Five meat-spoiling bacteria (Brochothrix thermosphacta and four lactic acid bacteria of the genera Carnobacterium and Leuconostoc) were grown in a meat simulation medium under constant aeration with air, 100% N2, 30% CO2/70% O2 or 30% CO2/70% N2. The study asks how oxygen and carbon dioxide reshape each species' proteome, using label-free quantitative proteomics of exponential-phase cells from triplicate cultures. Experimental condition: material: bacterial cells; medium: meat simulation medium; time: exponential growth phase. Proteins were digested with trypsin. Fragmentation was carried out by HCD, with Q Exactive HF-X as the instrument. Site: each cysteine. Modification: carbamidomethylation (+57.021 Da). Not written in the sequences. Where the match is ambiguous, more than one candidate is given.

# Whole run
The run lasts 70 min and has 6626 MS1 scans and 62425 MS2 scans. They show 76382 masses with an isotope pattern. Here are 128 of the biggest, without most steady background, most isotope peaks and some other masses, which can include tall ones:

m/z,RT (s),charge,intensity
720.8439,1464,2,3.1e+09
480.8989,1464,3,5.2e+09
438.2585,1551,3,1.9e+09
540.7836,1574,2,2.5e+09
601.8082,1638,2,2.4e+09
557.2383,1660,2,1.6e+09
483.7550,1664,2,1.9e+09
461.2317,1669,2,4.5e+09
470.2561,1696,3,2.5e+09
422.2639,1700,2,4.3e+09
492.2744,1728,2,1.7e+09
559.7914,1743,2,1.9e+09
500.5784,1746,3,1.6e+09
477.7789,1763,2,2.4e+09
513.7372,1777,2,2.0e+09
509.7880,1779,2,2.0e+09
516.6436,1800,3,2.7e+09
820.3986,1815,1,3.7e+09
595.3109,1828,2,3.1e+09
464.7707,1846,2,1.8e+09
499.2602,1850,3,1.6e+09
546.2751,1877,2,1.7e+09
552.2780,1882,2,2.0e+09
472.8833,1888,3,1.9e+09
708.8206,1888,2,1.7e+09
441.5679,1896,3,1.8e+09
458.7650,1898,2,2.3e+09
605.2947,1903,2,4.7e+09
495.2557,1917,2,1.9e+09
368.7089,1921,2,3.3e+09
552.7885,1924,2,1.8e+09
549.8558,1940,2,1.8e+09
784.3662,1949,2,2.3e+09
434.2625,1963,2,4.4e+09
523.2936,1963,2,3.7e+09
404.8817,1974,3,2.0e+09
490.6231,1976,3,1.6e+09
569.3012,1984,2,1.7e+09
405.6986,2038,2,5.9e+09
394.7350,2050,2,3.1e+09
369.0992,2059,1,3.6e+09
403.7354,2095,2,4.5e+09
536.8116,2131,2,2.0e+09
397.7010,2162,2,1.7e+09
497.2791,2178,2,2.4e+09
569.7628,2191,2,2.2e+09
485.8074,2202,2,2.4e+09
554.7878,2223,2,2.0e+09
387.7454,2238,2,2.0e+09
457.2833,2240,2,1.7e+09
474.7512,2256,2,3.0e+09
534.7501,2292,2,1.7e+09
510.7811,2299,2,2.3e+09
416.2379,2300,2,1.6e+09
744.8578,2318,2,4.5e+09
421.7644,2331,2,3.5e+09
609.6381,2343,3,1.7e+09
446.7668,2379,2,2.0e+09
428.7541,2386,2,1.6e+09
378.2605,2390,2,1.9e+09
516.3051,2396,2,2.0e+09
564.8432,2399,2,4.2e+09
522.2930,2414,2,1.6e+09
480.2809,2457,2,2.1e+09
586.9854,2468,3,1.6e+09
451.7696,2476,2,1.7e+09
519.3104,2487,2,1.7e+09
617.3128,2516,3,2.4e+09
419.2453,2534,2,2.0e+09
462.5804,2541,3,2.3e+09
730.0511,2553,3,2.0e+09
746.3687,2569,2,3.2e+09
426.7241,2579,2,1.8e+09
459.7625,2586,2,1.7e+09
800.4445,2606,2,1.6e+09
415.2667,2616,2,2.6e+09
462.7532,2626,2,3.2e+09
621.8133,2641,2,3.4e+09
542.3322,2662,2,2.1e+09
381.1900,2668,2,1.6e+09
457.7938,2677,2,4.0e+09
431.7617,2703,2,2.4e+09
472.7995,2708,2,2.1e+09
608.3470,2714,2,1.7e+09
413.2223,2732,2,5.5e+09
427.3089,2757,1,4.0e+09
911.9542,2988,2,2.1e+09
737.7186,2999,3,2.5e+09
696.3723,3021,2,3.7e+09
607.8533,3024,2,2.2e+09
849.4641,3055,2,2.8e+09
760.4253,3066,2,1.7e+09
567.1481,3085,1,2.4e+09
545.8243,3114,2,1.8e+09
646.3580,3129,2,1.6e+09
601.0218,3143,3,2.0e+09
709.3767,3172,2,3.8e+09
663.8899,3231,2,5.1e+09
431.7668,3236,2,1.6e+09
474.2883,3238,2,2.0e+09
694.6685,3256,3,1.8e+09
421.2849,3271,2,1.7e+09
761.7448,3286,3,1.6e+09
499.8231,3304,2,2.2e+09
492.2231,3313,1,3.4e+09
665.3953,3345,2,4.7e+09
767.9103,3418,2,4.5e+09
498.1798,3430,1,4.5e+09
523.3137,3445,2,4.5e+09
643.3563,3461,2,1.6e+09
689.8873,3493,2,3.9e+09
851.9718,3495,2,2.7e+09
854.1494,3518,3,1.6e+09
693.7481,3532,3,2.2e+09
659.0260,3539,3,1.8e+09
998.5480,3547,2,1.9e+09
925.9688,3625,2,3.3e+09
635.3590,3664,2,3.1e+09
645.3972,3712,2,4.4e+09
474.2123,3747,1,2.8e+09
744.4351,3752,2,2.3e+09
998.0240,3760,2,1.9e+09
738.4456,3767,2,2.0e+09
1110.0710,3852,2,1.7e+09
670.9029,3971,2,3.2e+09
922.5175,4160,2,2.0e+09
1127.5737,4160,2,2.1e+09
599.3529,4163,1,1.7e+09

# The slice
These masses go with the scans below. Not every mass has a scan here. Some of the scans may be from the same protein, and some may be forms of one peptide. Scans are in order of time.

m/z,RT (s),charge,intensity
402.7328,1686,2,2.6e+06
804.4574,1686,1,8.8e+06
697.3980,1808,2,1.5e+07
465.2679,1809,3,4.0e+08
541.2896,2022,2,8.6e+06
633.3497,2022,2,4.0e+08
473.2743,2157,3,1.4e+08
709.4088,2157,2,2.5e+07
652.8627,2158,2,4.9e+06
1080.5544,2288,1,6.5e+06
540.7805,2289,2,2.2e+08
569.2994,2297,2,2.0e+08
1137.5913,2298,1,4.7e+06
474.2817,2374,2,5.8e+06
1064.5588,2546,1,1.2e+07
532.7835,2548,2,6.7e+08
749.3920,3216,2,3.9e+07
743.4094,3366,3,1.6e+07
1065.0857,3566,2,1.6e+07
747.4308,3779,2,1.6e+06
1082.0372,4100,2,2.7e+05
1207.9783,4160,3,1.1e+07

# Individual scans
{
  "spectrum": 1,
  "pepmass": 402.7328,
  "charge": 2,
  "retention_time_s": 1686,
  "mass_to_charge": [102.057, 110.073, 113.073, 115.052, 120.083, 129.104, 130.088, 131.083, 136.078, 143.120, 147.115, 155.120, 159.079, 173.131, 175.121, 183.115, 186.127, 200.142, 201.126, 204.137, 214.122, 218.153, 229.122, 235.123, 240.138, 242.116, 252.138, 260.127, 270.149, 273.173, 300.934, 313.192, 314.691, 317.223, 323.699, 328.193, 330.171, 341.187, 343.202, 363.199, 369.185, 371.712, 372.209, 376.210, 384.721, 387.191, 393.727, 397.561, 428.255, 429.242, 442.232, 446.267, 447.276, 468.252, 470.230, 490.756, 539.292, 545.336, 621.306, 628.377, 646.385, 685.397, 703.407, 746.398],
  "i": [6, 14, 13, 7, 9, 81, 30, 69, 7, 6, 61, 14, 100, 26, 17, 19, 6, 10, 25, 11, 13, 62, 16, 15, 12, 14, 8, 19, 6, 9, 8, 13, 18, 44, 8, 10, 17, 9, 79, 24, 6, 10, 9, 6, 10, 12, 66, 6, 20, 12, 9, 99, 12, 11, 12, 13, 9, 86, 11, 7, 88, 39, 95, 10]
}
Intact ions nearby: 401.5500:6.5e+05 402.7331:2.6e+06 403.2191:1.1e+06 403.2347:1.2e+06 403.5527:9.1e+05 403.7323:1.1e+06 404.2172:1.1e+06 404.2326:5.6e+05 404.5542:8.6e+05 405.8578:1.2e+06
Peak assignments: {"Imm-E": 102.057, "y1-18": 129.104, "y1-17": 130.088, "a2": 131.083, "y1": 147.115, "b2": 159.079, "y2-18": 200.142, "y2-17": 201.126, "y2": 218.153, "VE internal": 229.122, "b3-18": 242.116, "b3": 260.127, "y5^2": 273.173, "y6-18^2": 314.691, "y3": 317.223, "y6^2": 323.699, "VEV internal": 328.193, "TVE internal": 330.171, "b4-18": 341.187, "y7-18^2": 343.202, "GTVE internal": 387.191, "precursor-18^2": 393.727, "y4-18": 428.255, "y4-17": 429.242, "y4": 446.267, "b5-18": 470.230, "y5": 545.336, "y6-18": 628.377, "y6": 646.385, "y7-18": 685.397, "y7": 703.407}
Peptide call: TGTVEVAK
How sure: 0.99
Protein: Polymer-forming cytoskeletal protein (RAK27_12920, A0AAW9JY52)

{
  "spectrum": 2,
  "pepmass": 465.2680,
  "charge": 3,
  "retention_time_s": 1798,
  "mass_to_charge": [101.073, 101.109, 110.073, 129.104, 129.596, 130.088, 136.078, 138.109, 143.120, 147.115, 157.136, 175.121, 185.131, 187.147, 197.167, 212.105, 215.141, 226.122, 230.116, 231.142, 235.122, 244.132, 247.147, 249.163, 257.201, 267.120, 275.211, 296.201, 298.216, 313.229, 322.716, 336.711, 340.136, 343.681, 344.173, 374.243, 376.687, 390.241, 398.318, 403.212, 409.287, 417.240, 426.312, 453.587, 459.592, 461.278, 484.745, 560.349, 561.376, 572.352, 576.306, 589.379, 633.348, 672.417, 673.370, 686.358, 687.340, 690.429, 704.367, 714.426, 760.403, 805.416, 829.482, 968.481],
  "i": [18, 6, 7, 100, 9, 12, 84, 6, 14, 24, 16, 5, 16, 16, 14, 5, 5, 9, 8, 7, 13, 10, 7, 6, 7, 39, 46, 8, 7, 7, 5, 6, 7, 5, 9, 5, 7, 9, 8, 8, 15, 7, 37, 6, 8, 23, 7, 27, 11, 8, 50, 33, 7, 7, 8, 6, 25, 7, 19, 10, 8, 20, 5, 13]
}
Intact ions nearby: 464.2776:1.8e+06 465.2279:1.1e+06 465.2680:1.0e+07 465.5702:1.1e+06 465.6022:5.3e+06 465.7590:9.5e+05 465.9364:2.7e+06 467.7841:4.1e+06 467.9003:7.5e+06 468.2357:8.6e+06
Peak assignments: {"Imm-Q": 101.073, "a1": 101.109, "y1-18": 129.104, "y2-17^2": 129.596, "y1-17": 130.088, "Imm-Y": 136.078, "y2^2": 138.109, "y1": 147.115, "LA-28 internal": 157.136, "LA internal": 185.131, "TQ-18 internal": 212.105, "TQ internal": 230.116, "y4^2": 231.142, "DK internal": 244.132, "y2-18": 257.201, "y2": 275.211, "b3-17": 296.201, "LAL internal": 298.216, "b3": 313.229, "b6-18^2": 336.711, "y6-18^2": 343.681, "y6-17^2": 344.173, "y3": 390.241, "a4": 398.318, "y7^2": 403.212, "b4-17": 409.287, "b4": 426.312, "precursor-17^3": 459.592, "y4": 461.278, "y8^2": 484.745, "b5-17": 572.352, "y5": 576.306, "b5": 589.379, "y11^2": 633.348, "b6-18": 672.417, "y6-18": 686.358, "y6-17": 687.340, "b6": 690.429, "y6": 704.367, "y7": 805.416, "y8": 968.481}
Peptide call: KLALYTQDADKK
How sure: 0.99
Protein: Polymer-forming cytoskeletal protein (RAK27_12920, A0AAW9JY52)

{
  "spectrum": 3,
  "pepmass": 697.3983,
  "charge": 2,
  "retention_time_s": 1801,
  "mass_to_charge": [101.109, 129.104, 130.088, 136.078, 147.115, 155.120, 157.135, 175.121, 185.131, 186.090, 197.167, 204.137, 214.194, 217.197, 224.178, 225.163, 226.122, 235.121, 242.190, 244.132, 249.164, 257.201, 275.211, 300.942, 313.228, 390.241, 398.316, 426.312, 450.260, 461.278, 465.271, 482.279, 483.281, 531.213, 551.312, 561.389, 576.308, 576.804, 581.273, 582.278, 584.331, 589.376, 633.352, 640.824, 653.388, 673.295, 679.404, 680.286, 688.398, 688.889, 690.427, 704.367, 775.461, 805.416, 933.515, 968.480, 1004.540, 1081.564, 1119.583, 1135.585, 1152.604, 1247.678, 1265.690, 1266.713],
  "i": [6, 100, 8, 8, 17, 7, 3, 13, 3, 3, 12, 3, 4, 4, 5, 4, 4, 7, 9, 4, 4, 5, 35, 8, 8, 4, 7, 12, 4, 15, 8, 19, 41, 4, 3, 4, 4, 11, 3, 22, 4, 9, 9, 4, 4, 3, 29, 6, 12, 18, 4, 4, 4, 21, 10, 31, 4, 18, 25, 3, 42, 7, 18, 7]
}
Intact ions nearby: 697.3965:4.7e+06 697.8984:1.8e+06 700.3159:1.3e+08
Same neutral mass as scan 2, in a different charge state and at about the same time. Recurring here: scan 2's y2, y3, y4, y5, y6, y7, y8 and y11^2.
Peak assignments: {"a1": 101.109, "y1-18": 129.104, "y1-17": 130.088, "Imm-Y": 136.078, "y1": 147.115, "LA-28 internal": 157.135, "LA internal": 185.131, "a2": 214.194, "b2-18": 224.178, "b2-17": 225.163, "b2": 242.190, "DK internal": 244.132, "y2-18": 257.201, "y2": 275.211, "b3": 313.228, "y3": 390.241, "a4": 398.316, "b4": 426.312, "y4": 461.278, "y5": 576.308, "y10^2": 576.804, "b5": 589.376, "y11^2": 633.352, "precursor-18^2": 688.398, "precursor-17^2": 688.889, "b6": 690.427, "y6": 704.367, "y7": 805.416, "b8": 933.515, "y8": 968.480, "y9": 1081.564, "b10": 1119.583, "y10-17": 1135.585, "y10": 1152.604, "b11": 1247.678, "y11": 1265.690}
Peptide call: KLALYTQDADKK
How sure: 0.99
Protein: Polymer-forming cytoskeletal protein (RAK27_12920, A0AAW9JY52)

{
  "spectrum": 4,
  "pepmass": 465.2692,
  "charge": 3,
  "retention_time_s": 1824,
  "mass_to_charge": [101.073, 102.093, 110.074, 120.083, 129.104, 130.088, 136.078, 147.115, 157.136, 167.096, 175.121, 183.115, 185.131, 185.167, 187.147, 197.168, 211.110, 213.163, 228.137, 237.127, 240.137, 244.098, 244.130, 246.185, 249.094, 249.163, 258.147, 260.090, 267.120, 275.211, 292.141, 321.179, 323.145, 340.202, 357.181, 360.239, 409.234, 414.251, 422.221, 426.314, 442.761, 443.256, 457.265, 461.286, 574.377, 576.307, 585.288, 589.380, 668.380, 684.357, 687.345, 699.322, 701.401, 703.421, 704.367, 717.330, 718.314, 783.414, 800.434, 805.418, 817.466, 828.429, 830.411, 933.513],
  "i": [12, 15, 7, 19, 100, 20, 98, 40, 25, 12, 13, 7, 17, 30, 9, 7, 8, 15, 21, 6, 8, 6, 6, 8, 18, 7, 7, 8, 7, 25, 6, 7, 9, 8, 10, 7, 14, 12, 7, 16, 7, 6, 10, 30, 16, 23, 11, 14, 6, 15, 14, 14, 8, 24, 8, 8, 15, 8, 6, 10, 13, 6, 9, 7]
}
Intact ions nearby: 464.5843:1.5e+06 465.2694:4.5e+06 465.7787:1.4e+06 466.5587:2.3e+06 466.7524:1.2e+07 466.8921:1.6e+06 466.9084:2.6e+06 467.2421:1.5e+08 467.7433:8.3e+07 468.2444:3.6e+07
The same precursor as scan 2 and at about the same time. The peaks in common include that scan's b4, b5, y1, y2, y5, y6 and y7.
Peak assignments: {"Imm-Q": 101.073, "y1-18": 129.104, "y1-17": 130.088, "Imm-Y": 136.078, "y1": 147.115, "y2": 275.211, "b4": 426.314, "LALY internal": 461.286, "y5": 576.307, "b5": 589.380, "y6-17": 687.345, "y6": 704.367, "y7": 805.418, "b8": 933.513}
Peptide call: KLALYTQDADKK
How sure: 0.99
Protein: Polymer-forming cytoskeletal protein (RAK27_12920, A0AAW9JY52)

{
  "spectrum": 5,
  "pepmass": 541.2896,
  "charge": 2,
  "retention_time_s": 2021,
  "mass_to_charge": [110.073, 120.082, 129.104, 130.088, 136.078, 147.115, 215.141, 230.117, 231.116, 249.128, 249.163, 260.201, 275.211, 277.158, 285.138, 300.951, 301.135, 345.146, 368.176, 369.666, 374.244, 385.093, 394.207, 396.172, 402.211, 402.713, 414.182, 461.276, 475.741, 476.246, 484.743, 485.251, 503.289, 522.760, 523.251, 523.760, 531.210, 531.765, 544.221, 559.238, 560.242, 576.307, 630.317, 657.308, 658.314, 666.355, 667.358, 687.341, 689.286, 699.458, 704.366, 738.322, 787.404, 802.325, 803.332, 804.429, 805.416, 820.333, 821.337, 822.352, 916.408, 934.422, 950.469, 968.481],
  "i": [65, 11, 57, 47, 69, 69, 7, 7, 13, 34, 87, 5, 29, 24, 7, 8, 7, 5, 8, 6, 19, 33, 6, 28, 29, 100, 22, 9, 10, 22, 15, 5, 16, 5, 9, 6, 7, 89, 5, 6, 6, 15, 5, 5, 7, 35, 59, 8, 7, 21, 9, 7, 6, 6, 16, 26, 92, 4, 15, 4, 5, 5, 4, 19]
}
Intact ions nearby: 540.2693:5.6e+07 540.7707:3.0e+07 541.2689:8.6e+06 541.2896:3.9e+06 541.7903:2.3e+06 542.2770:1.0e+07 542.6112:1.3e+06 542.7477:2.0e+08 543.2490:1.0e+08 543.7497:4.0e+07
Against scan 3, this peptide measures about 312.22 Da lighter. The peaks in common include scan 3's y1, y2, y4, y5, y6, y7 and y8. Shifted by that mass: scan 3's b5 to 277.158 (b2 here).
Peak assignments: {"y1-18": 129.104, "y1-17": 130.088, "Imm-Y": 136.078, "y1": 147.115, "a2": 249.163, "y2": 275.211, "b2": 277.158, "TQD internal": 345.146, "y7-18^2": 394.207, "y4": 461.276, "y8-18^2": 475.741, "y8^2": 484.743, "y5": 576.307, "y6-17": 687.341, "y6": 704.366, "y7-18": 787.404, "y7": 805.416, "y8-18": 950.469, "y8": 968.481}
Peptide call: LYTQDADKK
How sure: 0.99
Protein: Polymer-forming cytoskeletal protein (RAK27_12920, A0AAW9JY52)

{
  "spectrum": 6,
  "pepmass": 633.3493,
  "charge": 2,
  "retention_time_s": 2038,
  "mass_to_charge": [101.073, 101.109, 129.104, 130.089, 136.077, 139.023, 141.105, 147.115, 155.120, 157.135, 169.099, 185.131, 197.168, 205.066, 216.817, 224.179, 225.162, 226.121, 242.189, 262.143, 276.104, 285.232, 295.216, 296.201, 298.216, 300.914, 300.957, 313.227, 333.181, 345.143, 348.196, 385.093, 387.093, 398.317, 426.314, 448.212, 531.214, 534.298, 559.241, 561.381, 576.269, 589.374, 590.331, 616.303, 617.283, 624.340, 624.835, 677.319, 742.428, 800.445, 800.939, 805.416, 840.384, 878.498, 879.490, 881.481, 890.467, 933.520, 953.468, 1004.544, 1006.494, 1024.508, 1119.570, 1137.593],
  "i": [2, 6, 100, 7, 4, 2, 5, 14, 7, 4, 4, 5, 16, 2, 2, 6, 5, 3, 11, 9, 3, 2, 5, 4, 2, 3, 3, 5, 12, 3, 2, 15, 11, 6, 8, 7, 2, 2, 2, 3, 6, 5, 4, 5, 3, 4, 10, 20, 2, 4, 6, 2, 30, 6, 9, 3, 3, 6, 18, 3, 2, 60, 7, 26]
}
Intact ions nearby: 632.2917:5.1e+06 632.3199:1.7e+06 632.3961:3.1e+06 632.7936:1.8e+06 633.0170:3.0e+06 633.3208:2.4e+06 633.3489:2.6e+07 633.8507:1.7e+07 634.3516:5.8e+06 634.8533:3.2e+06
Compared with scan 3, this peptide measures about 128.10 Da lighter. The peaks in common include that scan's b2, b3, b4, b5, b8 and y1. Shifted by that mass: that scan's y3 to 262.143 (y2 here), y4 to 333.181 (y3 here), y5 to 448.212 (y4 here), y6 to 576.269 (y5 here), y7 to 677.319 (y6 here).
Peak assignments: {"Imm-Q": 101.073, "a1": 101.109, "y1-18": 129.104, "y1-17": 130.089, "Imm-Y": 136.077, "y1": 147.115, "LA-28 internal": 157.135, "LA internal": 185.131, "b2-18": 224.179, "b2-17": 225.162, "b2": 242.189, "y2": 262.143, "a3": 285.232, "b3-18": 295.216, "b3-17": 296.201, "LAL internal": 298.216, "b3": 313.227, "y3": 333.181, "TQD internal": 345.143, "ALY internal": 348.196, "a4": 398.317, "b4": 426.314, "y4": 448.212, "y5-17": 559.241, "a5": 561.381, "y5": 576.269, "b5": 589.374, "precursor-18^2": 624.340, "precursor-17^2": 624.835, "y6": 677.319, "y7": 840.384, "b8": 933.520, "y8": 953.468, "y9-18": 1006.494, "y9": 1024.508, "y10": 1137.593}
Peptide call: KLALYTQDADK
How sure: 0.99
Protein: Polymer-forming cytoskeletal protein (RAK27_12920, A0AAW9JY52)

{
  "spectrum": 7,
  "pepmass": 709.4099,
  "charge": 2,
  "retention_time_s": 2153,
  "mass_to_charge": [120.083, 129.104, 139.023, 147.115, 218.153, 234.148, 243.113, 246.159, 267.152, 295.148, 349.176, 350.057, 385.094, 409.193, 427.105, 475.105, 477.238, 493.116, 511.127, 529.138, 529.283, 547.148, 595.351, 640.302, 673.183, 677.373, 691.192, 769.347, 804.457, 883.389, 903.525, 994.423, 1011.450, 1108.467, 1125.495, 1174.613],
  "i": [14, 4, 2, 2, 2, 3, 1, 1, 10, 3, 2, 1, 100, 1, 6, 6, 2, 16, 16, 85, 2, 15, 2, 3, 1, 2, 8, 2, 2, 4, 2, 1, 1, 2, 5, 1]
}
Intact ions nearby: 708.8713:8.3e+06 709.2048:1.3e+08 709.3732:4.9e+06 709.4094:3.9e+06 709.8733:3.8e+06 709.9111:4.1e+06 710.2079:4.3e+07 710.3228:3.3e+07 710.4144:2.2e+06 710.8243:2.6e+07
Peak assignments: {"y1-18": 129.104, "y1": 147.115, "y2": 218.153, "y12^2": 595.351, "y8": 804.457, "y9": 903.525}
Peptide call: LDTGKVTGTVEVAK
How sure: 0.90
Protein: Polymer-forming cytoskeletal protein (RAK27_12920, A0AAW9JY52)
Another precursor seems to contribute: FFNQNEYQDSK (2+, m/z 710.32): y2 234.148, b2 295.148, y3 349.176, b3 409.193, y4 477.238, y5 640.302, y6 769.347, y7 883.389, y8 1011.450, y9 1125.495

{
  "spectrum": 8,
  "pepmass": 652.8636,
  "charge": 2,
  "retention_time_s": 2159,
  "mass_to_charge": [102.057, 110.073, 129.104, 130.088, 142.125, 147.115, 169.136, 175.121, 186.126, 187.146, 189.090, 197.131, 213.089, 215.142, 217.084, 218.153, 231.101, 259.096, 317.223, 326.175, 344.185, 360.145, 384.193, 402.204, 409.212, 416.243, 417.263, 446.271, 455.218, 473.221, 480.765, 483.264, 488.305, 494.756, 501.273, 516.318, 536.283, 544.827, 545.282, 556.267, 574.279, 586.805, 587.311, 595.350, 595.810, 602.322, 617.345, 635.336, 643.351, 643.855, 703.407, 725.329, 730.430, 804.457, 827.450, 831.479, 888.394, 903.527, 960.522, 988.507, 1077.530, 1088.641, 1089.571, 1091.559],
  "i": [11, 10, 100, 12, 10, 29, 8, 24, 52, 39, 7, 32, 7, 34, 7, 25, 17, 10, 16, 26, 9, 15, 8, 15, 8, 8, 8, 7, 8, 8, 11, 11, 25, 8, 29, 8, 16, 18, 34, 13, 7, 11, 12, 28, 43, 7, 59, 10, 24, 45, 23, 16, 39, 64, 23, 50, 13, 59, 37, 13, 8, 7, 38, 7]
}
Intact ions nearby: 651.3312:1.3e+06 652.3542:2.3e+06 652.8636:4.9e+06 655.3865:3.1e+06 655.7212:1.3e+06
Compared with scan 7, the neutral mass is about 113.09 Da lighter. The two peak together, so the shorter may have broken off the longer in the ion source. Recurring here: scan 7's y1, y2, y8, y9 and y12^2.
Peak assignments: {"Imm-E": 102.057, "y1-18": 129.104, "y1-17": 130.088, "y1": 147.115, "a2": 189.090, "b2": 217.084, "y2": 218.153, "y3": 317.223, "b4-18": 384.193, "b4": 402.204, "y4": 446.271, "b5-18": 483.264, "b10^2": 494.756, "b5": 501.273, "y10^2": 516.318, "y11^2": 544.827, "y12^2": 595.350, "b6": 602.322, "precursor-18^2": 643.855, "y7": 703.407, "y8": 804.457, "y9": 903.527, "b10": 988.507, "y11": 1088.641}
Peptide call: DTGKVTGTVEVAK
How sure: 0.99
Protein: Polymer-forming cytoskeletal protein (RAK27_12920, A0AAW9JY52)

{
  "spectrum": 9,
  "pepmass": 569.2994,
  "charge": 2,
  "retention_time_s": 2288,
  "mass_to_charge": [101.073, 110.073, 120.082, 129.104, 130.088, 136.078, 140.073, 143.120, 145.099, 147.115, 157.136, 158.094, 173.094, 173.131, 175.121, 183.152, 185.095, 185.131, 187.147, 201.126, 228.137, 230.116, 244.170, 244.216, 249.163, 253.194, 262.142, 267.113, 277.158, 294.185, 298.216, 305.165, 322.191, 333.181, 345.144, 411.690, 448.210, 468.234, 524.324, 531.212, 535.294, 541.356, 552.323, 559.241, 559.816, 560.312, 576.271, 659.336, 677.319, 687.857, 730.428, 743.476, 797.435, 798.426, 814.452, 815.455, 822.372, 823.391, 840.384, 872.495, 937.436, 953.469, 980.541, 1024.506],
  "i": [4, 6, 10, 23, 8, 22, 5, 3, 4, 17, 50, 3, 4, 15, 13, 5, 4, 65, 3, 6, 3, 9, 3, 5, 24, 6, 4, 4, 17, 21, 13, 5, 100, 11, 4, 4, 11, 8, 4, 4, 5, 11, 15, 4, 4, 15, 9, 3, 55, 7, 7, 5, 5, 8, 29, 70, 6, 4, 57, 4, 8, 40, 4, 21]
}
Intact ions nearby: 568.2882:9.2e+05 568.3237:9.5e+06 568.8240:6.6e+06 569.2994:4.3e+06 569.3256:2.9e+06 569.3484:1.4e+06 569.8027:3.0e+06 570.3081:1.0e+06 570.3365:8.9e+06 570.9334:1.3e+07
Relative to scan 6, the neutral mass is about 128.10 Da lighter. The peaks in common include scan 6's y2, y3, y4, y5, y6, y7, y8 and y9. Shifted by that mass: that scan's b3 to 185.131 (b2 here), b4 to 298.216 (b3 here).
Peak assignments: {"Imm-Q": 101.073, "y1-18": 129.104, "y1-17": 130.088, "Imm-Y": 136.078, "y1": 147.115, "a2": 157.136, "b2": 185.131, "TQ internal": 230.116, "LY-28 internal": 249.163, "y2": 262.142, "LY internal": 277.158, "b3": 298.216, "y3": 333.181, "TQD internal": 345.144, "y7-18^2": 411.690, "y4": 448.210, "y8-18^2": 468.234, "y5-17": 559.241, "y5": 576.271, "y6": 677.319, "y7-18": 822.372, "y7": 840.384, "y8": 953.469, "y9": 1024.506}
Peptide call: LALYTQDADK
How sure: 0.99
Protein: Polymer-forming cytoskeletal protein (RAK27_12920, A0AAW9JY52)

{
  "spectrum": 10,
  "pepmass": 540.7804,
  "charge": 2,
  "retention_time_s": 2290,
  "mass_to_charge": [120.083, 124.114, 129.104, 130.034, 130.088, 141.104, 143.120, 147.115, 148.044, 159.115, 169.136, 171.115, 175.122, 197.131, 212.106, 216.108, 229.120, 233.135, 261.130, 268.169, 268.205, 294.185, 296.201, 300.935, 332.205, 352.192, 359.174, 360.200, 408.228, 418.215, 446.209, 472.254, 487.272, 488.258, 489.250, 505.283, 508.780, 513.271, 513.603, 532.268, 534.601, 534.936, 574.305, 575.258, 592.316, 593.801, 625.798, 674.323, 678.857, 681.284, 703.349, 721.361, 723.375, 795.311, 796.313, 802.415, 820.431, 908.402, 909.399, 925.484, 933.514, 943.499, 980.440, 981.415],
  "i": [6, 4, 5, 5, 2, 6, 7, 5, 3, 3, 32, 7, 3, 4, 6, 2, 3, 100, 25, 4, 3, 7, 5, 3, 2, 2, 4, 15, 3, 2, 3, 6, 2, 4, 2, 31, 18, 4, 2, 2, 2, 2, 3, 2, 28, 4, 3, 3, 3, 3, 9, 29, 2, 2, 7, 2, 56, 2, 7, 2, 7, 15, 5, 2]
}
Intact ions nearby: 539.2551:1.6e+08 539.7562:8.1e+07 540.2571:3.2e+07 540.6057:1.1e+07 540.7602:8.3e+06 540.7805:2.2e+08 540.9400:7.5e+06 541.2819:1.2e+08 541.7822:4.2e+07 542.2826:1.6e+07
Peak assignments: {"Imm-F": 120.083, "y1-18": 129.104, "y1-17": 130.088, "y1": 147.115, "b2-64": 197.131, "PN internal": 212.106, "VE internal": 229.120, "a2": 233.135, "b2": 261.130, "y2": 294.185, "b3-64": 296.201, "a3": 332.205, "PNF internal": 359.174, "b3": 360.200, "y3": 408.228, "SPNF internal": 446.209, "y4-18": 487.272, "y4-17": 488.258, "y4": 505.283, "precursor-64^2": 508.780, "precursor-17^2": 532.268, "y5-18": 574.305, "y5": 592.316, "y6-18": 703.349, "y6": 721.361, "b7-64": 723.375, "y7-18": 802.415, "y7": 820.431, "y8": 933.514}
Peptide call: M(ox)IVESPNFK
How sure: 0.99
Protein: Polymer-forming cytoskeletal protein (RAK27_12920, A0AAW9JY52)

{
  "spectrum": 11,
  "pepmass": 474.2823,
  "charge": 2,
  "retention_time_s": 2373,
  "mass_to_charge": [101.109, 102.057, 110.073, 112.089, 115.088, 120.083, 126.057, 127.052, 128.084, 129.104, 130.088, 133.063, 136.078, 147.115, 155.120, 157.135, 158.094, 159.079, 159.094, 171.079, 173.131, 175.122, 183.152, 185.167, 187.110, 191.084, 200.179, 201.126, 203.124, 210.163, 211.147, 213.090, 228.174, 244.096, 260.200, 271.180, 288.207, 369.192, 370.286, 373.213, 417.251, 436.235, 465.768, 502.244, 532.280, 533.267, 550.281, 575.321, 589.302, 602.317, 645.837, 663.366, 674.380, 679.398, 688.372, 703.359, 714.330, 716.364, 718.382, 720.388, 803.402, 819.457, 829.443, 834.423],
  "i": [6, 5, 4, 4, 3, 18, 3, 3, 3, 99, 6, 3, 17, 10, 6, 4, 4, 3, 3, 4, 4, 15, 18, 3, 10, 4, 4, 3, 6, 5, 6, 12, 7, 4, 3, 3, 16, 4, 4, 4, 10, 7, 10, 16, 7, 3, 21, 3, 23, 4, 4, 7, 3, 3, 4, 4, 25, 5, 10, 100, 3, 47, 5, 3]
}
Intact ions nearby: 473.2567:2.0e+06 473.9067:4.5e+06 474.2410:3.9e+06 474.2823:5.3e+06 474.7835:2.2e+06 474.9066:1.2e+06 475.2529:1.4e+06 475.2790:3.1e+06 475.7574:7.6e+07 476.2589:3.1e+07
Peak assignments: {"a1": 101.109, "Imm-R-17": 112.089, "Imm-F": 120.083, "y1-17": 158.094, "y1": 175.122, "a2": 200.179, "b2-18": 210.163, "b2-17": 211.147, "b2": 228.174, "y4": 436.235, "precursor-17^2": 465.768, "y5": 550.281, "y6": 663.366, "y7-17": 703.359, "y7": 720.388, "y8": 819.457}
Peptide call: KVGINGFGR
How sure: 0.99
Protein: Glyceraldehyde-3-phosphate dehydrogenase (gap, A0AAW9JVP1)

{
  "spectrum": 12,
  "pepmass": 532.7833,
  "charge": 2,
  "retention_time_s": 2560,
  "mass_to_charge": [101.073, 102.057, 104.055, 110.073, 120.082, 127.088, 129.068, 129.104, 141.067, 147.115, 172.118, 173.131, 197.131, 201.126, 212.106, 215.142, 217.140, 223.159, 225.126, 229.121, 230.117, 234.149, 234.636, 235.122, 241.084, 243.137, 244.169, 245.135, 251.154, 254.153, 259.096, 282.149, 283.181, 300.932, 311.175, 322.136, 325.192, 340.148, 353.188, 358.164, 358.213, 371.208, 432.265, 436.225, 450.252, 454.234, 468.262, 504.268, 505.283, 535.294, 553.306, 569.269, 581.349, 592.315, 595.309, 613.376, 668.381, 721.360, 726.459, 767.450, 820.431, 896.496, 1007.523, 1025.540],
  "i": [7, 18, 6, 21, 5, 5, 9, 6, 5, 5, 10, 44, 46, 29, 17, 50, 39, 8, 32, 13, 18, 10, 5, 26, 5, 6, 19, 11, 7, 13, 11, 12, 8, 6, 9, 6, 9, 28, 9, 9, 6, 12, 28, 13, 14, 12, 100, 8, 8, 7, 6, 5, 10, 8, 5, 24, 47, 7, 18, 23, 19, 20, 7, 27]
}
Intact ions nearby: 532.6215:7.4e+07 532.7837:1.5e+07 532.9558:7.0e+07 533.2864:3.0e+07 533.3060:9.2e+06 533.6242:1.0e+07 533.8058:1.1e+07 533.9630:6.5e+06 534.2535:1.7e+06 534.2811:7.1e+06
Relative to scan 10, this peptide measures about 15.99 Da lighter. Recurring here: scan 10's y1, y4, y5, y6 and y7. Shifted by that mass: that scan's b2 to 245.135.
Peak assignments: {"Imm-E": 102.057, "Imm-M": 104.055, "Imm-F": 120.082, "y1-18": 129.104, "y1": 147.115, "a2": 217.140, "b2": 245.135, "y4": 505.283, "y5": 592.315, "y6": 721.360, "y7": 820.431}
Peptide call: MIVESPNFK
How sure: 0.90
Protein: Polymer-forming cytoskeletal protein (RAK27_12920, A0AAW9JY52)

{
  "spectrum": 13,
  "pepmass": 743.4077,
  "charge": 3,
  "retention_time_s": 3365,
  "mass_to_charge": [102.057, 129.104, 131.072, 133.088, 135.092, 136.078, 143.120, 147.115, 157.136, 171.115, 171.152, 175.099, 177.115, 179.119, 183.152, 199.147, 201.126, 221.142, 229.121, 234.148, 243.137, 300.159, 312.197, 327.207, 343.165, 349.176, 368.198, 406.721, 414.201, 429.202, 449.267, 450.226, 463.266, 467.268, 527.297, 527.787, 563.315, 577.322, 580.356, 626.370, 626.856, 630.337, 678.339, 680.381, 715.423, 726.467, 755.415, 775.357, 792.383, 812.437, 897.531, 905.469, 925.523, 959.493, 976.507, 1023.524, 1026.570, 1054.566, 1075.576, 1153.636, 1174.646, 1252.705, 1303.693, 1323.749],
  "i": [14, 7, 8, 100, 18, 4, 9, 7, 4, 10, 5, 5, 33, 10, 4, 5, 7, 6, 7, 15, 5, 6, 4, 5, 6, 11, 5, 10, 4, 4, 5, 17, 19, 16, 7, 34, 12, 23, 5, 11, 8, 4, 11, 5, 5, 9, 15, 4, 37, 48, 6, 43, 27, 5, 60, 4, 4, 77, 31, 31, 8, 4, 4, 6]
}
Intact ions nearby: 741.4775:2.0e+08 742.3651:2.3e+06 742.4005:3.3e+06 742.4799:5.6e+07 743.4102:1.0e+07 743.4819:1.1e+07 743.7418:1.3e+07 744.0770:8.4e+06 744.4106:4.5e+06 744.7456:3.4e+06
Peak assignments: {"Imm-E": 102.057, "y1-18": 129.104, "GI-28 internal": 143.120, "y1": 147.115, "GI internal": 171.115, "VV-28 internal": 171.152, "VV internal": 199.147, "EV-28 internal": 201.126, "EV internal": 229.121, "y2": 234.148, "IE internal": 243.137, "EGI internal": 300.159, "IND internal": 343.165, "y3": 349.176, "b7^2": 406.721, "AIND internal": 414.201, "EGIE internal": 429.202, "y4": 450.226, "b8^2": 463.266, "b4": 527.297, "b9^2": 527.787, "y5": 563.315, "b10^2": 577.322, "b5": 626.370, "b11^2": 626.856, "y6": 678.339, "b6": 755.415, "y7-17": 775.357, "y7": 792.383, "b7": 812.437, "a8": 897.531, "y8": 905.469, "b8": 925.523, "y9": 976.507, "a9": 1026.570, "b9": 1054.566, "y10": 1075.576, "b10": 1153.636, "y11": 1174.646, "b11": 1252.705, "y12": 1303.693, "b12": 1323.749}
Peptide call: RIQEVEGIEVVAINDLTDSK
How sure: 0.99
Protein: Glyceraldehyde-3-phosphate dehydrogenase (gap, A0AAW9JVP1)

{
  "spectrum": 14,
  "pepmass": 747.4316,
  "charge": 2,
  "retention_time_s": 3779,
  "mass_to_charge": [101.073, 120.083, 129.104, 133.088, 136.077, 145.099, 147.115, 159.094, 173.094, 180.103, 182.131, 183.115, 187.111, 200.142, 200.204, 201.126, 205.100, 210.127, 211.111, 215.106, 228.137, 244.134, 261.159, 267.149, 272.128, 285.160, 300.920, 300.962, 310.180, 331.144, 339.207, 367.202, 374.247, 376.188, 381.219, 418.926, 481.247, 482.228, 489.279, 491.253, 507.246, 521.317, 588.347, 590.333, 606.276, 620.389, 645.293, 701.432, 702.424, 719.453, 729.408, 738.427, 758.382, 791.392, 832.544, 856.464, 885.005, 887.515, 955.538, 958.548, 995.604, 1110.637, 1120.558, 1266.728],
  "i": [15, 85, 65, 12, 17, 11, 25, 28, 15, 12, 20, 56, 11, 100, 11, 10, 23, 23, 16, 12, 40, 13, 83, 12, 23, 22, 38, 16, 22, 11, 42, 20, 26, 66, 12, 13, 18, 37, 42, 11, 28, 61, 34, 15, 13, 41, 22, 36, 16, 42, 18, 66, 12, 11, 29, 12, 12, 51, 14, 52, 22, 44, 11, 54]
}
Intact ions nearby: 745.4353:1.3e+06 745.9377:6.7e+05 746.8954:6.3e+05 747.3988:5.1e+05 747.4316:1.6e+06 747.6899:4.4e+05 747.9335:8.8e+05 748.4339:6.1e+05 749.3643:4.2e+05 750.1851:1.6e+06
Peak assignments: {"a1": 101.073, "Imm-F": 120.083, "y1-18": 129.104, "Imm-Y": 136.077, "y1": 147.115, "VD-28 internal": 187.111, "a2": 200.142, "b2-18": 210.127, "b2-17": 211.111, "VD internal": 215.106, "b2": 228.137, "y2-17": 244.134, "y2": 261.159, "b3-18": 267.149, "GVD internal": 272.128, "b3": 285.160, "b4-17": 367.202, "y3": 374.247, "b5-18": 481.247, "b5-17": 482.228, "y4": 521.317, "y5": 620.389, "b6-17": 645.293, "y6-17": 702.424, "y6": 719.453, "precursor-18^2": 738.427, "b7-17": 758.382, "y7": 832.544, "b8-18": 856.464, "b9-18": 955.538, "y8": 995.604, "y9": 1110.637, "y11": 1266.728}
Peptide call: QVGVDYLVVFLNK
How sure: 0.99
Protein: Elongation factor Tu (tuf, A0AB35FZS1, Leuconostoc gelidum)
Another precursor seems to contribute: FGSGWAWLVLDGGK (2+, m/z 746.89): b2 205.100, y4 376.188, y6 588.347, b6 606.276, y7 701.432, y8 887.515, y9 958.548

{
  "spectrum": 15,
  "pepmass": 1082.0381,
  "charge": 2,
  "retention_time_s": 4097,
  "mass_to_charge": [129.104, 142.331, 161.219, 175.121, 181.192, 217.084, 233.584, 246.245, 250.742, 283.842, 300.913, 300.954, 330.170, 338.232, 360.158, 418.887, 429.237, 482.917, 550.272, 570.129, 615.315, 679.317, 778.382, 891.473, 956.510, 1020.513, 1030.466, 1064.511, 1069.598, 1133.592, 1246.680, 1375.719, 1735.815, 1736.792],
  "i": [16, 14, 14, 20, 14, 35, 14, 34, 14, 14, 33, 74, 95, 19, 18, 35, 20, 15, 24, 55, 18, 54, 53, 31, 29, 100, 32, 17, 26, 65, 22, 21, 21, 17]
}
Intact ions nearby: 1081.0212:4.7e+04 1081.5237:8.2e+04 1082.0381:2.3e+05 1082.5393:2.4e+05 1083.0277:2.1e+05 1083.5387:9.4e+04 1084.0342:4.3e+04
Peak assignments: {"y1": 175.121, "b2": 217.084, "b3": 330.170, "b4": 429.237, "y4": 550.272, "y5-64": 615.315, "y5": 679.317, "y6": 778.382, "y7": 891.473, "y8-64": 956.510, "y8": 1020.513, "b9": 1030.466, "y9-64": 1069.598, "y9": 1133.592, "y10": 1246.680, "y11": 1375.719}
Peptide call: TDLVDDEELIELVEM(ox)EVR
How sure: 0.99
Protein: Elongation factor Tu (tuf, A0AB35FZS1, Leuconostoc gelidum)

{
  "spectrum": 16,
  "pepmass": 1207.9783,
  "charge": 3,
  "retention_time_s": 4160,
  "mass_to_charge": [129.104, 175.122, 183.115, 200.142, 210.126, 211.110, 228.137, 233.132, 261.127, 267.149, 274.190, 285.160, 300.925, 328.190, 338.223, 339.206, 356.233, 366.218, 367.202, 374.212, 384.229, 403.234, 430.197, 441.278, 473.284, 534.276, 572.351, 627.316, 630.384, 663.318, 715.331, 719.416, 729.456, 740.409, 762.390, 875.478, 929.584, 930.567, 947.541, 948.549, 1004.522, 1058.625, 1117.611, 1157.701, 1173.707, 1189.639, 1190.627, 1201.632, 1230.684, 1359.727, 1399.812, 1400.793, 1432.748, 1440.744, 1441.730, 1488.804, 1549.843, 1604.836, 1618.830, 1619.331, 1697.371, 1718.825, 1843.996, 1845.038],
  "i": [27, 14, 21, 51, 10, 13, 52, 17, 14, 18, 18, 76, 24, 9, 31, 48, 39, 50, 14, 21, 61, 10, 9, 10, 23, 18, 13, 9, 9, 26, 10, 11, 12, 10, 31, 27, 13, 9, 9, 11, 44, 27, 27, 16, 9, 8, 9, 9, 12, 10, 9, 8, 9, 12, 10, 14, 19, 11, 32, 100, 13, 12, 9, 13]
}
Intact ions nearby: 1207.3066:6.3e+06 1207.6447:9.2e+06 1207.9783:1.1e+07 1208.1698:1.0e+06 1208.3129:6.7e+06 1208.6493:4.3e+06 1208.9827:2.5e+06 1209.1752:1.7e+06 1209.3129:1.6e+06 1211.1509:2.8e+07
Peak assignments: {"y1": 175.122, "a2": 200.142, "b2-18": 210.126, "b2-17": 211.110, "b2": 228.137, "b3-18": 267.149, "y2": 274.190, "b3": 285.160, "DLV internal": 328.190, "a4": 356.233, "b4-18": 366.218, "b4-17": 367.202, "b4": 384.229, "y3": 403.234, "y4": 534.276, "y5": 663.318, "y6": 762.390, "y7": 875.478, "y8": 1004.522, "y9": 1117.611, "y10": 1230.684, "y11": 1359.727, "y14": 1718.825}
Peptide call: QVGVDYLVVFLNKTDLVDDEELIELVEMEVR
How sure: 0.98
Protein: Elongation factor Tu (tuf, A0AB35FZS1, Leuconostoc gelidum)

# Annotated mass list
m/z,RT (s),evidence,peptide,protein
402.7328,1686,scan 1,TGTVEVAK,Polymer-forming cytoskeletal protein (A0AAW9JY52)
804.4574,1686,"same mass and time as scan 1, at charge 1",TGTVEVAK,Polymer-forming cytoskeletal protein (A0AAW9JY52)
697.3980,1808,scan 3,KLALYTQDADKK,Polymer-forming cytoskeletal protein (A0AAW9JY52)
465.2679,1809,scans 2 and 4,KLALYTQDADKK,Polymer-forming cytoskeletal protein (A0AAW9JY52)
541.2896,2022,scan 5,LYTQDADKK,Polymer-forming cytoskeletal protein (A0AAW9JY52)
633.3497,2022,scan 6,KLALYTQDADK,Polymer-forming cytoskeletal protein (A0AAW9JY52)
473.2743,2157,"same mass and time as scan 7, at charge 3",LDTGKVTGTVEVAK,Polymer-forming cytoskeletal protein (A0AAW9JY52)
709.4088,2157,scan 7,LDTGKVTGTVEVAK,Polymer-forming cytoskeletal protein (A0AAW9JY52)
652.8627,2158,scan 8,DTGKVTGTVEVAK,Polymer-forming cytoskeletal protein (A0AAW9JY52)
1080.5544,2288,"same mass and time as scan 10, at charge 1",M(ox)IVESPNFK,Polymer-forming cytoskeletal protein (A0AAW9JY52)
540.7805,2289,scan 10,M(ox)IVESPNFK,Polymer-forming cytoskeletal protein (A0AAW9JY52)
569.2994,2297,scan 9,LALYTQDADK,Polymer-forming cytoskeletal protein (A0AAW9JY52)
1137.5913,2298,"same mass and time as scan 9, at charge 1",LALYTQDADK,Polymer-forming cytoskeletal protein (A0AAW9JY52)
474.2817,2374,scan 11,KVGINGFGR,gap
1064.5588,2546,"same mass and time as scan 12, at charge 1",MIVESPNFK,Polymer-forming cytoskeletal protein (A0AAW9JY52)
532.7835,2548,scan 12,MIVESPNFK,Polymer-forming cytoskeletal protein (A0AAW9JY52)
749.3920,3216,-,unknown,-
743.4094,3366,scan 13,RIQEVEGIEVVAINDLTDSK,gap
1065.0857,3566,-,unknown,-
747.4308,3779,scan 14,QVGVDYLVVFLNK,tuf
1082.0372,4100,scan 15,TDLVDDEELIELVEM(ox)EVR,tuf
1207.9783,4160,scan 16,QVGVDYLVVFLNKTDLVDDEELIELVEMEVR,tuf

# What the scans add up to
- Scans 1, 2, 3, 4, 5, 6, 7, 8, 9, 10 and 12: 8 peptides of Polymer-forming cytoskeletal protein (RAK27_12920, A0AAW9JY52). These scans cover residues 101-112, 124-132 and 173-186 of its 186 residues.
- Scans 11 and 13: 2 peptides of Glyceraldehyde-3-phosphate dehydrogenase (gap, A0AAW9JVP1). These scans cover residues 4-12 and 20-39 of its 335 residues.
- Scans 14, 15 and 16: 3 peptides of Elongation factor Tu (tuf, A0AB35FZS1, Leuconostoc gelidum). These scans cover residues 125-155 of its 395 residues.